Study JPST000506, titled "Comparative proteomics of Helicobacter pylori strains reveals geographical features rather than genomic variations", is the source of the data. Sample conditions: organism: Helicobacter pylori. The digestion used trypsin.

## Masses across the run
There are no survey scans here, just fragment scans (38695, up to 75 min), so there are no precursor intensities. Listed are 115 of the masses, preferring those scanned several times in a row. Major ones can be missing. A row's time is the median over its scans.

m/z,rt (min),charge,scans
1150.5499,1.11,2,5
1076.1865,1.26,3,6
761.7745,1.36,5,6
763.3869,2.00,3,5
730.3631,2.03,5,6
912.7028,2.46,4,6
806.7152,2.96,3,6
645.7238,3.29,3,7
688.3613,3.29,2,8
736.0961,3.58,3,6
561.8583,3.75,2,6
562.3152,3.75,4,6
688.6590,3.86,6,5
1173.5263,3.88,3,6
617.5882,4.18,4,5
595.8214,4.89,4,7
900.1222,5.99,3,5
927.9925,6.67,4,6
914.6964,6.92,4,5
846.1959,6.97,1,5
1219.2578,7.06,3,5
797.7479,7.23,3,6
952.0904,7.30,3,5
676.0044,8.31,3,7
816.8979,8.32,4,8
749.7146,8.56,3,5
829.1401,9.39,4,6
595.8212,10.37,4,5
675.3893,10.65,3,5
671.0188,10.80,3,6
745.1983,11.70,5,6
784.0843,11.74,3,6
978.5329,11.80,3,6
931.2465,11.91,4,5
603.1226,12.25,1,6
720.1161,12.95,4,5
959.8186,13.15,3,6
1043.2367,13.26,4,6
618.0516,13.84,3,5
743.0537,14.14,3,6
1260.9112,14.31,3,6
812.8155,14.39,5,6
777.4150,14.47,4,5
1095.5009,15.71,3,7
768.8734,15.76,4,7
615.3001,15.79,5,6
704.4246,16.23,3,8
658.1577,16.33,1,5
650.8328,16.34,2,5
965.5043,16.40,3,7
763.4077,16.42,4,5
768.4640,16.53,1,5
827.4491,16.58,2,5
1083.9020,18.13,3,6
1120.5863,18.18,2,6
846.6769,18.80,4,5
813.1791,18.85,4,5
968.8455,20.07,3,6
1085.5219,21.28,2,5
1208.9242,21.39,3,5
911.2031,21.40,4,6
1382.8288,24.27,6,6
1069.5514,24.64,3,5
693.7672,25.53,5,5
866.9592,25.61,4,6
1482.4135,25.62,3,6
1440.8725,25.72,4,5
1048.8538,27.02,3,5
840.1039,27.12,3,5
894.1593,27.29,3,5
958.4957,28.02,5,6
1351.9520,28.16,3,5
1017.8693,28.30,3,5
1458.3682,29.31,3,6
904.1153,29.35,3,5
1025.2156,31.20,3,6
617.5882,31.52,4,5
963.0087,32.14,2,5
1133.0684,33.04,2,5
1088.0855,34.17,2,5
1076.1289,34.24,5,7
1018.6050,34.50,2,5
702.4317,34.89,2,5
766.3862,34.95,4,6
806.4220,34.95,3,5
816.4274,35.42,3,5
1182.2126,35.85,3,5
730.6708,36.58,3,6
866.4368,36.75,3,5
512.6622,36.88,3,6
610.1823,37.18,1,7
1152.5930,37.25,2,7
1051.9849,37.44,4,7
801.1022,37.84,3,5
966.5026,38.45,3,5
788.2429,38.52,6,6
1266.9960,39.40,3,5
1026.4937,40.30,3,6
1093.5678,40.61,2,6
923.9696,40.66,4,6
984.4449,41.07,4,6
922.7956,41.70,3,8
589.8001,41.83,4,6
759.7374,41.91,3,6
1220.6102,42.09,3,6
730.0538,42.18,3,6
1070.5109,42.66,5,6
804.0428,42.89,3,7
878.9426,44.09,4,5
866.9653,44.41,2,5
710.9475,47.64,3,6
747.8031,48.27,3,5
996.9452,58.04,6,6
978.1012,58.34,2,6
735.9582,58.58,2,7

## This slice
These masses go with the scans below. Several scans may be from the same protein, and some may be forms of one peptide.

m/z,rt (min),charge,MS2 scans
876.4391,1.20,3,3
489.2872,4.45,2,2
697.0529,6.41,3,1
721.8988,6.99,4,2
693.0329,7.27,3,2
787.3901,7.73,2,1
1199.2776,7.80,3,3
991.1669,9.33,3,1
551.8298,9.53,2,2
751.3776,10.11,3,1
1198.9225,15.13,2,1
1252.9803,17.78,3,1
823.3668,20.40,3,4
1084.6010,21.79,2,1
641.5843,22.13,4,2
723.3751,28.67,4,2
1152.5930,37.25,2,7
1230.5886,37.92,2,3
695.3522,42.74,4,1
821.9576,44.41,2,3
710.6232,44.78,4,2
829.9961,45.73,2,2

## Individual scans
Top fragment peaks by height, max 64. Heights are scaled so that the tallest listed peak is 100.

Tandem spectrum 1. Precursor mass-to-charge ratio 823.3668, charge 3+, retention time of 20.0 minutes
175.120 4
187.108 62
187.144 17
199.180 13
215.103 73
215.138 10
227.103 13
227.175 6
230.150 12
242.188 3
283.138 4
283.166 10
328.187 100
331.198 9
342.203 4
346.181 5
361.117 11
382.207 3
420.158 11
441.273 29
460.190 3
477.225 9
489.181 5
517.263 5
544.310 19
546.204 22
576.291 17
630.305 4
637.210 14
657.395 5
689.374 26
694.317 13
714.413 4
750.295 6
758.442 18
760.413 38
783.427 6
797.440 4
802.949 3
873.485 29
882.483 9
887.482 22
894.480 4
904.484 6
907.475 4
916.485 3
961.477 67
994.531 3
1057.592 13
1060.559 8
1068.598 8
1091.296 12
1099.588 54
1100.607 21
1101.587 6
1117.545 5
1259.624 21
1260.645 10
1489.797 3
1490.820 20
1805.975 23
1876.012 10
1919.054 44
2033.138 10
Potential peptides:
1. C(pyrocam)IYC(cam)GLC(cam)AEVC(cam)PELAIVMGNR (more likely than not)
Fragment matches: 1099.588 -> y10; 760.413 -> y7; 873.485 -> y8; 689.374 -> y6; 1259.624 -> y11; 576.291 -> y5; 637.210 -> b5; 420.158 -> b3; 361.117 -> int. C(cam)AE; 477.225 -> y4; 750.295 -> b6; 346.181 -> y3; 175.120 -> y1

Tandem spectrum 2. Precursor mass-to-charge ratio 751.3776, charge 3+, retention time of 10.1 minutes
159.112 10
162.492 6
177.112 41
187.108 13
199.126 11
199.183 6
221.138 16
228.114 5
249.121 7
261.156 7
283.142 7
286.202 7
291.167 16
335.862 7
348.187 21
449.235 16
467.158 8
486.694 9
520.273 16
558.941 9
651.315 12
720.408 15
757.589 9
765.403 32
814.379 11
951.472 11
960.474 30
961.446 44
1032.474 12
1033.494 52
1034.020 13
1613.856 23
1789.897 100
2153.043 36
Potential peptides:
1. VSFENFINRLAFYMATGSGK (almost certain)
Fragment matches: 1789.897 -> y16; 1033.494 -> y18(2+); 961.446 -> y9; 2153.043 -> y19; 348.187 -> y4; 449.235 -> y5; 291.167 -> y3; 520.273 -> y6; 187.108 -> b2; 1032.474 -> y10; 651.315 -> y7; 951.472 -> b8; 814.379 -> y8; 159.112 -> a2

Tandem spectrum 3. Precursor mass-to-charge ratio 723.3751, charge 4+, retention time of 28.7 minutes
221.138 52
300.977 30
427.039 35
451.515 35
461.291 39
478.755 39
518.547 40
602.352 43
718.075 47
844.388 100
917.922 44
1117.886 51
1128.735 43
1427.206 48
Potential peptides:
1. DRNLQVFMTTHSQEFVEILDQVIK (about even)
Fragment matches: 844.388 -> b14(2+); 917.922 -> b15(2+); 602.352 -> y5

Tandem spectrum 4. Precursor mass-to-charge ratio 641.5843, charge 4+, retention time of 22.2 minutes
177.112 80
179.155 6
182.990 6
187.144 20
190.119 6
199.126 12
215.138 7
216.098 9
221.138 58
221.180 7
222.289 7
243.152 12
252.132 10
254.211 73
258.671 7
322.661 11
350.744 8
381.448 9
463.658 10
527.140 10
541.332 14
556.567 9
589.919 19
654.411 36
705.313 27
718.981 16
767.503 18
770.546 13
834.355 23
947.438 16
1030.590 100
Potential peptides:
1. KLGLEILETLEVDYLEFC(cam)NHK (highly likely)
Fragment matches: 654.411 -> b6; 705.313 -> y5; 834.355 -> y6; 767.503 -> b7; 947.438 -> y7; 541.332 -> b5

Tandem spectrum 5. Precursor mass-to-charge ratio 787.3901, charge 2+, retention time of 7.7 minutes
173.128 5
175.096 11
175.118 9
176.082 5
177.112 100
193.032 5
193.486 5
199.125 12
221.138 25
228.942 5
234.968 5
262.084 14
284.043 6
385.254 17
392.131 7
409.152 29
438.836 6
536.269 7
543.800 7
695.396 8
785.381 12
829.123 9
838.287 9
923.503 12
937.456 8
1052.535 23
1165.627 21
Potential peptides:
1. M(ox)NFLEDLFYPLR (almost certain)
Fragment matches: 409.152 -> b3; 1052.535 -> y8; 1165.627 -> y9; 385.254 -> y3; 262.084 -> b2; 923.503 -> y7; 175.118 -> y1; 392.131 -> b3-NH3

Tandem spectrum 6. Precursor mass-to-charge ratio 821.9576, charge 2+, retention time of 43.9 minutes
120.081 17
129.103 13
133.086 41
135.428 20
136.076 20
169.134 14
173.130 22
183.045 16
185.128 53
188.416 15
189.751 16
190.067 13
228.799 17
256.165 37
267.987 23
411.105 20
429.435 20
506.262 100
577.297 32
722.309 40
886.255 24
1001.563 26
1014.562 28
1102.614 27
Potential peptides:
1. IAAEGVIALEVAPDFK (highly likely)
Fragment matches: 506.262 -> y4; 185.128 -> b2; 256.165 -> b3; 577.297 -> y5; 1102.614 -> y10; 120.081 -> immonium F; 129.103 -> y1-H2O

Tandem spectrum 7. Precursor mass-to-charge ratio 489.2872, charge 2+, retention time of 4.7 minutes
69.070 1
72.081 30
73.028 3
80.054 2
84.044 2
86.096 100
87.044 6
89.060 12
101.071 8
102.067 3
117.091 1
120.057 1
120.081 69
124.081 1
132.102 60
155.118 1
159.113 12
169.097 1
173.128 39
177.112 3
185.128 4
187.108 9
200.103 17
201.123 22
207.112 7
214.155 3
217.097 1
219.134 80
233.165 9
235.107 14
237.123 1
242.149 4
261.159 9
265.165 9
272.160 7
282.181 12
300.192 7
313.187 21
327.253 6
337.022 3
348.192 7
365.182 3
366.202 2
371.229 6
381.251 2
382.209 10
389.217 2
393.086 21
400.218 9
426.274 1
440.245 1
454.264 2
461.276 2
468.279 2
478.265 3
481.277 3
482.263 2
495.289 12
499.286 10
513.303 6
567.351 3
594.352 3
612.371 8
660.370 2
Potential peptides:
1. VSLAQLFSI (almost certain)
Fragment matches: 86.096 -> immonium L/I; 219.134 -> y2; 120.081 -> immonium F; 132.102 -> y1; 72.081 -> immonium V; 201.123 -> y2-H2O; 313.187 -> int. LAQ; 200.103 -> int. AQ; 235.107 -> int. FS; 282.181 -> b3-H2O; 159.113 -> a2; 499.286 -> b5; 261.159 -> int. LF; 400.218 -> int. SLAQ; 187.108 -> b2; 233.165 -> int. LF-CO; 612.371 -> b6; 101.071 -> immonium Q; 207.112 -> int. FS-CO; 272.160 -> int. SLA; 348.192 -> y3-H2O; 300.192 -> b3; 371.229 -> b4; 242.149 -> int. QL; 185.128 -> int. LA; 214.155 -> int. QL-CO; 481.277 -> b5-H2O; 366.202 -> y3; 660.370 -> y6-H2O; 461.276 -> y4-H2O; 389.217 -> int. QLF; 84.044 -> immonium Q-NH3; 482.263 -> b5-NH3; 217.097 -> int. FS-H2O; 169.097 -> b2-H2O; 426.274 -> int. LAQL

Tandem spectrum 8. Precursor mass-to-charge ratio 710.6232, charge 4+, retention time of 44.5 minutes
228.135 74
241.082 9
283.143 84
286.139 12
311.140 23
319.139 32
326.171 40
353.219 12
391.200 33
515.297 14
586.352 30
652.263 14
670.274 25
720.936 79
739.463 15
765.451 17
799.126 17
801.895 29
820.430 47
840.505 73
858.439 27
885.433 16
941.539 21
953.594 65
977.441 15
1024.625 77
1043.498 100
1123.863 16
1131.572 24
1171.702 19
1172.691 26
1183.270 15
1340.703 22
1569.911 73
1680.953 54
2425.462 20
Potential peptides:
1. FYEETPLDFQEGVIFALTSIVHKR (highly likely)
Fragment matches: 283.143 -> a2; 720.936 -> y13(2+); 1024.625 -> y9; 840.505 -> y7; 1569.911 -> y14; 953.594 -> y8; 1680.953 -> y15-NH3; 326.171 -> int. PLD; 586.352 -> y10(2+); 670.274 -> b5; 311.140 -> b2; 1171.702 -> y10; 739.463 -> y6; 977.441 -> b8-H2O; 652.263 -> b5-H2O; 286.139 -> int. EGV
Further peaks fit a co-eluting peptide: LNYVEAVALISAHIMEEAR/3 at m/z 710.37, with 228.135 -> b2; 391.200 -> b3; 885.433 -> y7; 1043.498 -> y9; 1340.703 -> y12

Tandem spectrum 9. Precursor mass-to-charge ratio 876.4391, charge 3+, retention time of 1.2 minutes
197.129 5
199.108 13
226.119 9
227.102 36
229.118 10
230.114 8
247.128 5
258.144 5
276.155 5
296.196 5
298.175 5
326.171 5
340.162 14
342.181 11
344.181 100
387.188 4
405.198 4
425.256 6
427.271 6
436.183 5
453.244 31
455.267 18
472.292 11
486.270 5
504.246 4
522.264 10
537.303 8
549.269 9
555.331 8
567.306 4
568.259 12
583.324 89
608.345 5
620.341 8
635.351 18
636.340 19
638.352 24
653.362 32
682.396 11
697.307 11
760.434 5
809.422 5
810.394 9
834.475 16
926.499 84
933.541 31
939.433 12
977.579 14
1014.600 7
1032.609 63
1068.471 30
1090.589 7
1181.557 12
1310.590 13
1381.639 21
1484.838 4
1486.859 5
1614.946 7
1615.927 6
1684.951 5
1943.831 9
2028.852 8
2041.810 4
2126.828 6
Potential peptides:
1. SSFNISLSPSLLAEIEEIEYEEK (almost certain)
Fragment matches: 1068.471 -> y8; 1381.639 -> y11; 1310.590 -> y10; 1181.557 -> y9; 568.259 -> y4; 939.433 -> y7; 697.307 -> y5; 810.394 -> y6; 549.269 -> b5; 436.183 -> b4; 276.155 -> y2; 258.144 -> y2-H2O; 387.188 -> y3-H2O; 405.198 -> y3

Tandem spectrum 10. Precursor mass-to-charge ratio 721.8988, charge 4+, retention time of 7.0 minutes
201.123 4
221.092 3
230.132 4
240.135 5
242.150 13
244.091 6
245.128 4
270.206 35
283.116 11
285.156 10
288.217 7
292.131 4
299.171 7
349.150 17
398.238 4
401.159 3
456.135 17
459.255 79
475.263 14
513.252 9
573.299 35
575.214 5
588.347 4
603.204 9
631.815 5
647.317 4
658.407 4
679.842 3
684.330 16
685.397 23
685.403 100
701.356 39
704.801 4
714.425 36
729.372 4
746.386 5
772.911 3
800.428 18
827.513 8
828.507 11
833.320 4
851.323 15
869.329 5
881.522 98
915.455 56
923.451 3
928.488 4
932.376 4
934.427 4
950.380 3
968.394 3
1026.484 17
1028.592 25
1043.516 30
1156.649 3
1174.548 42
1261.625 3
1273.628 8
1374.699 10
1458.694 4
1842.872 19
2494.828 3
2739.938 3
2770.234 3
Potential peptides:
1. GSIGSMGKPIEGFLVAAIQFPVPIVNSR (highly likely)
Fragment matches: 881.522 -> y8; 1028.592 -> y9; 685.397 -> y6; 475.263 -> y4; 242.150 -> int. VAA; 1374.699 -> b14; 240.135 -> b3-H2O; 928.488 -> b10; 245.128 -> y2-NH3; 588.347 -> y5; 772.911 -> b16(2+); 1156.649 -> y10; 1261.625 -> b13

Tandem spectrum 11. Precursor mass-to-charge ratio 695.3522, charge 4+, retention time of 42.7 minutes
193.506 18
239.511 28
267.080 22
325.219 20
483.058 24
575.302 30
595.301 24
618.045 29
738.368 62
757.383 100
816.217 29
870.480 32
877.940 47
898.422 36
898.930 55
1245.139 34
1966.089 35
Potential peptides:
1. VRLGDTDLIAEVEHDYTIYGEELK (about even)
Fragment matches: 757.383 -> b7; 738.368 -> y6; 898.930 -> y15(2+) iso1; 898.422 -> y15(2+); 575.302 -> y5

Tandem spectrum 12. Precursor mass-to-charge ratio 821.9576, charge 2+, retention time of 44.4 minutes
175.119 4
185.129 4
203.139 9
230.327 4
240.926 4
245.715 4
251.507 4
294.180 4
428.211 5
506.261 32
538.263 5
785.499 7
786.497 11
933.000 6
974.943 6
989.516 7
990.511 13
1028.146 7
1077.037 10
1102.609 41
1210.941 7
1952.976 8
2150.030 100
Same precursor as scan 6 and at about the same time. The peaks in common include that scan's b2, y4 and y10.
Potential peptides:
1. IAAEGVIALEVAPDFK (highly likely)
Fragment matches: 1102.609 -> y10; 506.261 -> y4; 989.516 -> y9; 185.129 -> b2; 294.180 -> y2

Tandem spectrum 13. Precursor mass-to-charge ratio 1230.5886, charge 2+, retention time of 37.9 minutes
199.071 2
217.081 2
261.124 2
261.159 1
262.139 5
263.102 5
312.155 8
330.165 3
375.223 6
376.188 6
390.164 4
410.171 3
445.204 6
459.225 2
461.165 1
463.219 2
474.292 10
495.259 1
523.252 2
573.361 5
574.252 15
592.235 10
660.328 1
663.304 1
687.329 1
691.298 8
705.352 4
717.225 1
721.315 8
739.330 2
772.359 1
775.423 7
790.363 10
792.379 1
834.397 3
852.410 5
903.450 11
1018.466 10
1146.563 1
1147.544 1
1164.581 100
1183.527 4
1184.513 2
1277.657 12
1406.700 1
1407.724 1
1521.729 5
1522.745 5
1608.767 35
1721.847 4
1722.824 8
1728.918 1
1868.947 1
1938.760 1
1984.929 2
Potential peptides:
1. ESLFDFLSDEIPYESDVVIDK (almost certain)
Fragment matches: 1164.581 -> y10; 1608.767 -> y14; 574.252 -> b5-H2O; 1277.657 -> y11; 474.292 -> y4; 312.155 -> b3-H2O; 721.315 -> b6-H2O; 775.423 -> y7; 376.188 -> int. LFD; 375.223 -> y3; 262.139 -> y2; 852.410 -> b7; 573.361 -> y5; 1521.729 -> y13; 263.102 -> int. FD; 1721.847 -> y15; 390.164 -> int. PYE; 1183.527 -> b10; 410.171 -> int. FDF; 834.397 -> b7-H2O; 330.165 -> b3; 199.071 -> b2-H2O; 739.330 -> b6; 459.225 -> b4-H2O; 217.081 -> b2; 463.219 -> int. SLFD; 261.124 -> int. PY; 523.252 -> int. LFDF; 1147.544 -> y10-NH3; 261.159 -> int. LF; 1146.563 -> y10-H2O; 1406.700 -> y12

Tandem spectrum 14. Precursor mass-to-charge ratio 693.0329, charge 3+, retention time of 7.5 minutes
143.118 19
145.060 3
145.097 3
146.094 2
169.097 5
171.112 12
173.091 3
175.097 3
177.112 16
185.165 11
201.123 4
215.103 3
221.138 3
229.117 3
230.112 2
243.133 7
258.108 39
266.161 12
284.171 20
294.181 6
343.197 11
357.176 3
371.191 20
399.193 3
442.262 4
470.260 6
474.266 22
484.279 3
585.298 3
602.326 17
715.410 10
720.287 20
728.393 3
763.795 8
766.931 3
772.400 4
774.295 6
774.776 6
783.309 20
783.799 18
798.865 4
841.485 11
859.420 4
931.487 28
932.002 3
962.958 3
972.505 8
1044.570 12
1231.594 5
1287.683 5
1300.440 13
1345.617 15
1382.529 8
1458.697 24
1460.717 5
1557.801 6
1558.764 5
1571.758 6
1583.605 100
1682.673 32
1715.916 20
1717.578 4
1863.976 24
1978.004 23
Potential peptides:
1. VDFSDLLDKLSEIQGIER (almost certain)
Fragment matches: 931.487 -> y8; 1978.004 -> y17; 474.266 -> y4; 371.191 -> int. EIQ; 1715.916 -> y15; 602.326 -> y5; 1044.570 -> y9; 715.410 -> y6; 1287.683 -> y11; 585.298 -> y5-NH3; 932.002 -> y16(2+); 215.103 -> b2

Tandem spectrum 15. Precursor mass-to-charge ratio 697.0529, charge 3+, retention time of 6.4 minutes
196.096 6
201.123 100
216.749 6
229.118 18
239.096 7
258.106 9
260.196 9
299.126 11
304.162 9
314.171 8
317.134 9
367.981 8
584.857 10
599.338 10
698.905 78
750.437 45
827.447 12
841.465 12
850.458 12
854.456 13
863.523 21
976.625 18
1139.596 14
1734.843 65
Potential peptides:
1. ALELASAAQEELLFETILK (highly likely)
Fragment matches: 750.437 -> y6; 863.523 -> y7; 260.196 -> y2; 314.171 -> b3

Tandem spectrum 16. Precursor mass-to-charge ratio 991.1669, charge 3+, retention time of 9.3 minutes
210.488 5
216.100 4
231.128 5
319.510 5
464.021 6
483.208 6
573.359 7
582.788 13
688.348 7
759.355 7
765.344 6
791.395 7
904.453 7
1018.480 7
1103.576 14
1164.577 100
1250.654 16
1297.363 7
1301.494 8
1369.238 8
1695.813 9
Compared with scan 13, this peptide measures about 511.32 Da heavier. Shared peaks include scan 13's y5 and y10. Shifted by that mass: scan 13's b6 to 1250.654 (b10 here).
Potential peptides:
1. EIIRESLFDFLSDEIPYESDVVIDK (about even)
Fragment matches: 1164.577 -> y10; 1250.654 -> b10; 1103.576 -> b9; 582.788 -> y10(2+); 573.359 -> y5; 904.453 -> y8

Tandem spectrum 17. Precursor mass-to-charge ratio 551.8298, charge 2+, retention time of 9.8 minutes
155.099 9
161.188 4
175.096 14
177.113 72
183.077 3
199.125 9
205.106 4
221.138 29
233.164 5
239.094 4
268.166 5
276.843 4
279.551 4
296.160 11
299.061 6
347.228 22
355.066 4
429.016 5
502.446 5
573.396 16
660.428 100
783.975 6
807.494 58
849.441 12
Potential peptides:
1. (pyro)-QAIFSLLSLK (almost certain)
Fragment matches: 660.428 -> y6; 807.494 -> y7; 347.228 -> y3; 573.396 -> y5; 296.160 -> b3; 268.166 -> a3; 183.077 -> b2

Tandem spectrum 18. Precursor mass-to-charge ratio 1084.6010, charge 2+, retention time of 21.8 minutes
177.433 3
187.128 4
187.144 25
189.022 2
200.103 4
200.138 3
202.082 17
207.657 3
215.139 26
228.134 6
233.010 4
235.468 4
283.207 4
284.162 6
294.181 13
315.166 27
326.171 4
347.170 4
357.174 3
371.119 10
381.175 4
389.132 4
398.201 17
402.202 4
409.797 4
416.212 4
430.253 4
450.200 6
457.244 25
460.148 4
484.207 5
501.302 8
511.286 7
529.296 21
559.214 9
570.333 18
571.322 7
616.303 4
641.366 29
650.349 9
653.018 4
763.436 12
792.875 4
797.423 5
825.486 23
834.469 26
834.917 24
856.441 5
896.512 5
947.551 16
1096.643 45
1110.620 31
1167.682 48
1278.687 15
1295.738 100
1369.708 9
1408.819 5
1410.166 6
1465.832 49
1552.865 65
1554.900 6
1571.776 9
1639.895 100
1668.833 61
Potential peptides:
1. TISNLSSGIQASALALALYFK (almost certain)
Fragment matches: 1295.738 -> y12; 1639.895 -> y16; 1552.865 -> y15; 1465.832 -> y14; 1167.682 -> y11; 1096.643 -> y10; 641.366 -> y5; 315.166 -> int. ISN; 215.139 -> b2; 187.144 -> a2; 457.244 -> y3; 825.486 -> y7; 529.296 -> b5; 570.333 -> y4; 398.201 -> b4-H2O; 202.082 -> int. SN; 294.181 -> y2; 501.302 -> a5; 511.286 -> b5-H2O; 284.162 -> b3-H2O; 228.134 -> int. NL; 1408.819 -> y13; 856.441 -> b9-NH3; 416.212 -> b4; 200.103 -> int. QA; 200.138 -> int. NL-CO
Further peaks fit a co-eluting peptide: IDDGTPSDC(cam)VYLAINELFK/2 at m/z 1085.52, with 650.349 -> y5; 763.436 -> y6; 834.469 -> y7; 947.551 -> y8; 1110.620 -> y9; 1571.776 -> y13; 1668.833 -> y14

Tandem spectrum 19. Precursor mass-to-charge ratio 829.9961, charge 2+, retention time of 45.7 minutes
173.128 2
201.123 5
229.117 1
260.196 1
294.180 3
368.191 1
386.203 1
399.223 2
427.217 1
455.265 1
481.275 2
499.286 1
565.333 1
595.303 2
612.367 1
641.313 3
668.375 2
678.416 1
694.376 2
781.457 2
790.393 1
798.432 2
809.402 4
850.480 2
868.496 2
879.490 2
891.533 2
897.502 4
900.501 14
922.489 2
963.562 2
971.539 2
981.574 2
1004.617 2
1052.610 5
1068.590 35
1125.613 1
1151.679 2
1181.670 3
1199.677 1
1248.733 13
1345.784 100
Potential peptides:
1. SLLPPFLNVLSLAFK (more likely than not)
Fragment matches: 1345.784 -> y12; 1248.733 -> y11; 201.123 -> b2; 294.180 -> y2; 173.128 -> a2; 1151.679 -> y10; 1004.617 -> y9; 891.533 -> y8; 963.562 -> b9-H2O; 981.574 -> b9; 668.375 -> int. PPFLNV; 678.416 -> y6; 455.265 -> int. LPPF; 565.333 -> y5

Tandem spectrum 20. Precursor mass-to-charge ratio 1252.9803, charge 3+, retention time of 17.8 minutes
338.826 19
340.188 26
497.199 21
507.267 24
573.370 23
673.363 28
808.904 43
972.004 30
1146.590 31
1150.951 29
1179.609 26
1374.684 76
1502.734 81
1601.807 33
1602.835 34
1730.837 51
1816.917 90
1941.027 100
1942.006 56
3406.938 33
Potential peptides:
1. EMRPIFSQNSIALELSPLEVQDIDTLEDLELAK (highly likely)
Fragment matches: 1941.027 -> y17; 1816.917 -> b16; 1502.734 -> y13; 1374.684 -> b12; 1730.837 -> y15; 808.904 -> b14(2+); 1601.807 -> y14; 1146.590 -> y10; 340.188 -> int. PLE; 507.267 -> y9-H2O(2+); 573.370 -> y5

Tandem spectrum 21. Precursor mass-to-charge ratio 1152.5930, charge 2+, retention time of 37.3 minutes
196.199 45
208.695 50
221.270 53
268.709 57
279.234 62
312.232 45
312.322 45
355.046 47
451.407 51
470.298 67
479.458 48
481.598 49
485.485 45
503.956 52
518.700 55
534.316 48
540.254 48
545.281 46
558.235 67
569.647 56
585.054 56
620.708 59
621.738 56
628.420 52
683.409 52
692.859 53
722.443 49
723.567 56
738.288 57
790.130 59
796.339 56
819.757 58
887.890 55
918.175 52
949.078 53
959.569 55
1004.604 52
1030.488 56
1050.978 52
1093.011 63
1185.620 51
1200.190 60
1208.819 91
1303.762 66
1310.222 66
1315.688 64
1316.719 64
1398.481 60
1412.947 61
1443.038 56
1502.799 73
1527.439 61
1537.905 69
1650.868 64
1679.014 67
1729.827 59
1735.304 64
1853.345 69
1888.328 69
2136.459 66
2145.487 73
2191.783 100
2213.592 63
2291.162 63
Potential peptides: unknown

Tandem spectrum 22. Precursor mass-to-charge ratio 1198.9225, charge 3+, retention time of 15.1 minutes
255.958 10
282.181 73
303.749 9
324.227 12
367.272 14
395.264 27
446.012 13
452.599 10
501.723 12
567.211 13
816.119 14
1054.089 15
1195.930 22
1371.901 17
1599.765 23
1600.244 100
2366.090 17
Potential peptides:
1. APLIPESLYDEELNEEDVVMQLSSTVEEMRK with an M+1 precursor (about even)
2. APLIPESLYDEELSEEDVVMQLSNTVEEMRK with an M+1 precursor (less likely)
Fragment matches (top candidate): 1600.244 -> y27(2+); 282.181 -> b3; 395.264 -> b4; 2366.090 -> y20; 367.272 -> a4; 324.227 -> int. PLI

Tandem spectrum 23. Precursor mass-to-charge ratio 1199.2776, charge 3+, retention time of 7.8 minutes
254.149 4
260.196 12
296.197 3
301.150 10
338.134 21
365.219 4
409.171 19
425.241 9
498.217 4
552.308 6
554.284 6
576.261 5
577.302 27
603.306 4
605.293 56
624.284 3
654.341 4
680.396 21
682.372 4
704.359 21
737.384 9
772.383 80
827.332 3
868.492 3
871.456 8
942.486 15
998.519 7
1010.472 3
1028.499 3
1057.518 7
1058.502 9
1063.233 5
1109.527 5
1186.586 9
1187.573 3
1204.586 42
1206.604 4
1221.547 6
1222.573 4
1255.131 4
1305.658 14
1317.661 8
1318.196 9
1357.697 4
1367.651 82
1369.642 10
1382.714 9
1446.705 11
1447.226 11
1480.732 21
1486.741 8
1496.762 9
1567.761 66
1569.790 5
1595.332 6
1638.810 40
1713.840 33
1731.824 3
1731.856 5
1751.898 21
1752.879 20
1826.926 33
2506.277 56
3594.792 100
Potential peptides:
1. (pyro)-QEPAPVVEEKPAVESGTIIASIYFDFDKYEIK (almost certain)
Fragment matches: 1367.651 -> y10; 1567.761 -> y12; 605.293 -> b6; 2506.277 -> y22; 1204.586 -> y9; 1638.810 -> y13; 1826.926 -> b18-H2O; 1713.840 -> b17-H2O; 1751.898 -> y14; 680.396 -> y5; 704.359 -> b7; 1480.732 -> y11; 338.134 -> b3; 409.171 -> b4; 942.486 -> y7; 260.196 -> y2; 425.241 -> int. PVVE; 1186.586 -> y9-H2O; 1486.741 -> b14; 1057.518 -> y8; 554.284 -> int. PVVEE; 1357.697 -> b13; 365.219 -> int. PAPV; 682.372 -> int. PVVEEK; 296.197 -> int. PVV

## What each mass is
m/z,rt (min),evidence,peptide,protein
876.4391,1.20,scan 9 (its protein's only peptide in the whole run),SSFNISLSPSLLAEIEEIEYEEK,Ribbon-helix-helix protein CopG domain-containing protein (A0AB36KF63) (rests on one peptide)
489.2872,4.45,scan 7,VSLAQLFSI,ureB
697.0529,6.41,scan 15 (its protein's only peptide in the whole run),ALELASAAQEELLFETILK,pta (rests on one peptide)
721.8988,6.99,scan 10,GSIGSMGKPIEGFLVAAIQFPVPIVNSR,amiF
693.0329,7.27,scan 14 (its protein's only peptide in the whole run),VDFSDLLDKLSEIQGIER,miaB (rests on one peptide)
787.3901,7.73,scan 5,M(ox)NFLEDLFYPLR,coaBC
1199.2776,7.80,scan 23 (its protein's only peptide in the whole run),(pyro)-QEPAPVVEEKPAVESGTIIASIYFDFDKYEIK,Outer membrane protein Omp18 (A0A2T6R3Y4) (rests on one peptide)
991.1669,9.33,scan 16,EIIRESLFDFLSDEIPYESDVVIDK (uncertain),"era, if the peptide is right"
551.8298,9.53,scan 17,(pyro)-QAIFSLLSLK,DEAD/DEAH box helicase family protein (A0AAE7P8U6)
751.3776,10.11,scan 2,VSFENFINRLAFYMATGSGK,DEAD/DEAH box helicase family protein (A0AAE7P8U6)
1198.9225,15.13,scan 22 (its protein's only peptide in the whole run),APLIPESLYDEELNEEDVVMQLSSTVEEMRK with an M+1 precursor (only a guess),"Flagellar biosynthesis protein FlhF (A0A4Y4WXY3), if the peptide is right (rests on one peptide)"
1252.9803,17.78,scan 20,EMRPIFSQNSIALELSPLEVQDIDTLEDLELAK,Pseudaminic acid cytidylyltransferase (A0AAX0RIL1)
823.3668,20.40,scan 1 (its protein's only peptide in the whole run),C(pyrocam)IYC(cam)GLC(cam)AEVC(cam)PELAIVMGNR (uncertain),"nuoI, if the peptide is right (rests on one peptide)"
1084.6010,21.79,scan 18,TISNLSSGIQASALALALYFK,coaBC
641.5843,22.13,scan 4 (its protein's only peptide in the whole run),KLGLEILETLEVDYLEFC(cam)NHK,panC (rests on one peptide)
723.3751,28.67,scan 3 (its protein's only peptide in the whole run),DRNLQVFMTTHSQEFVEILDQVIK (uncertain),"AAA family ATPase (A0A3N5CPK3), if the peptide is right (rests on one peptide)"
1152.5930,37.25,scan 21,unknown,-
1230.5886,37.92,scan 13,ESLFDFLSDEIPYESDVVIDK,era
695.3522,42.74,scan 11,VRLGDTDLIAEVEHDYTIYGEELK (uncertain),"ureB, if the peptide is right"
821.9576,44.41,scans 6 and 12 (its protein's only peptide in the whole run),IAAEGVIALEVAPDFK,a variant or close relative of tsf (rests on one peptide)
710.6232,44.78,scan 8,FYEETPLDFQEGVIFALTSIVHKR,Motility associated factor glycosyltransferase family protein (A0A7K1NYX0)
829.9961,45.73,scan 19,SLLPPFLNVLSLAFK (uncertain),-

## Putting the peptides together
- Scans 2 and 17: 2 peptides of DEAD/DEAH box helicase family protein (HG562_06735, A0AAE7P8U6). These scans cover residues 111-130 and 258-267 of its 969 residues.
- Scans 5 and 18: 2 peptides of Coenzyme A biosynthesis bifunctional protein CoaBC (coaBC, A0ABD7CDD0). These scans cover residues 1-12 and 223-243 of its 425 residues.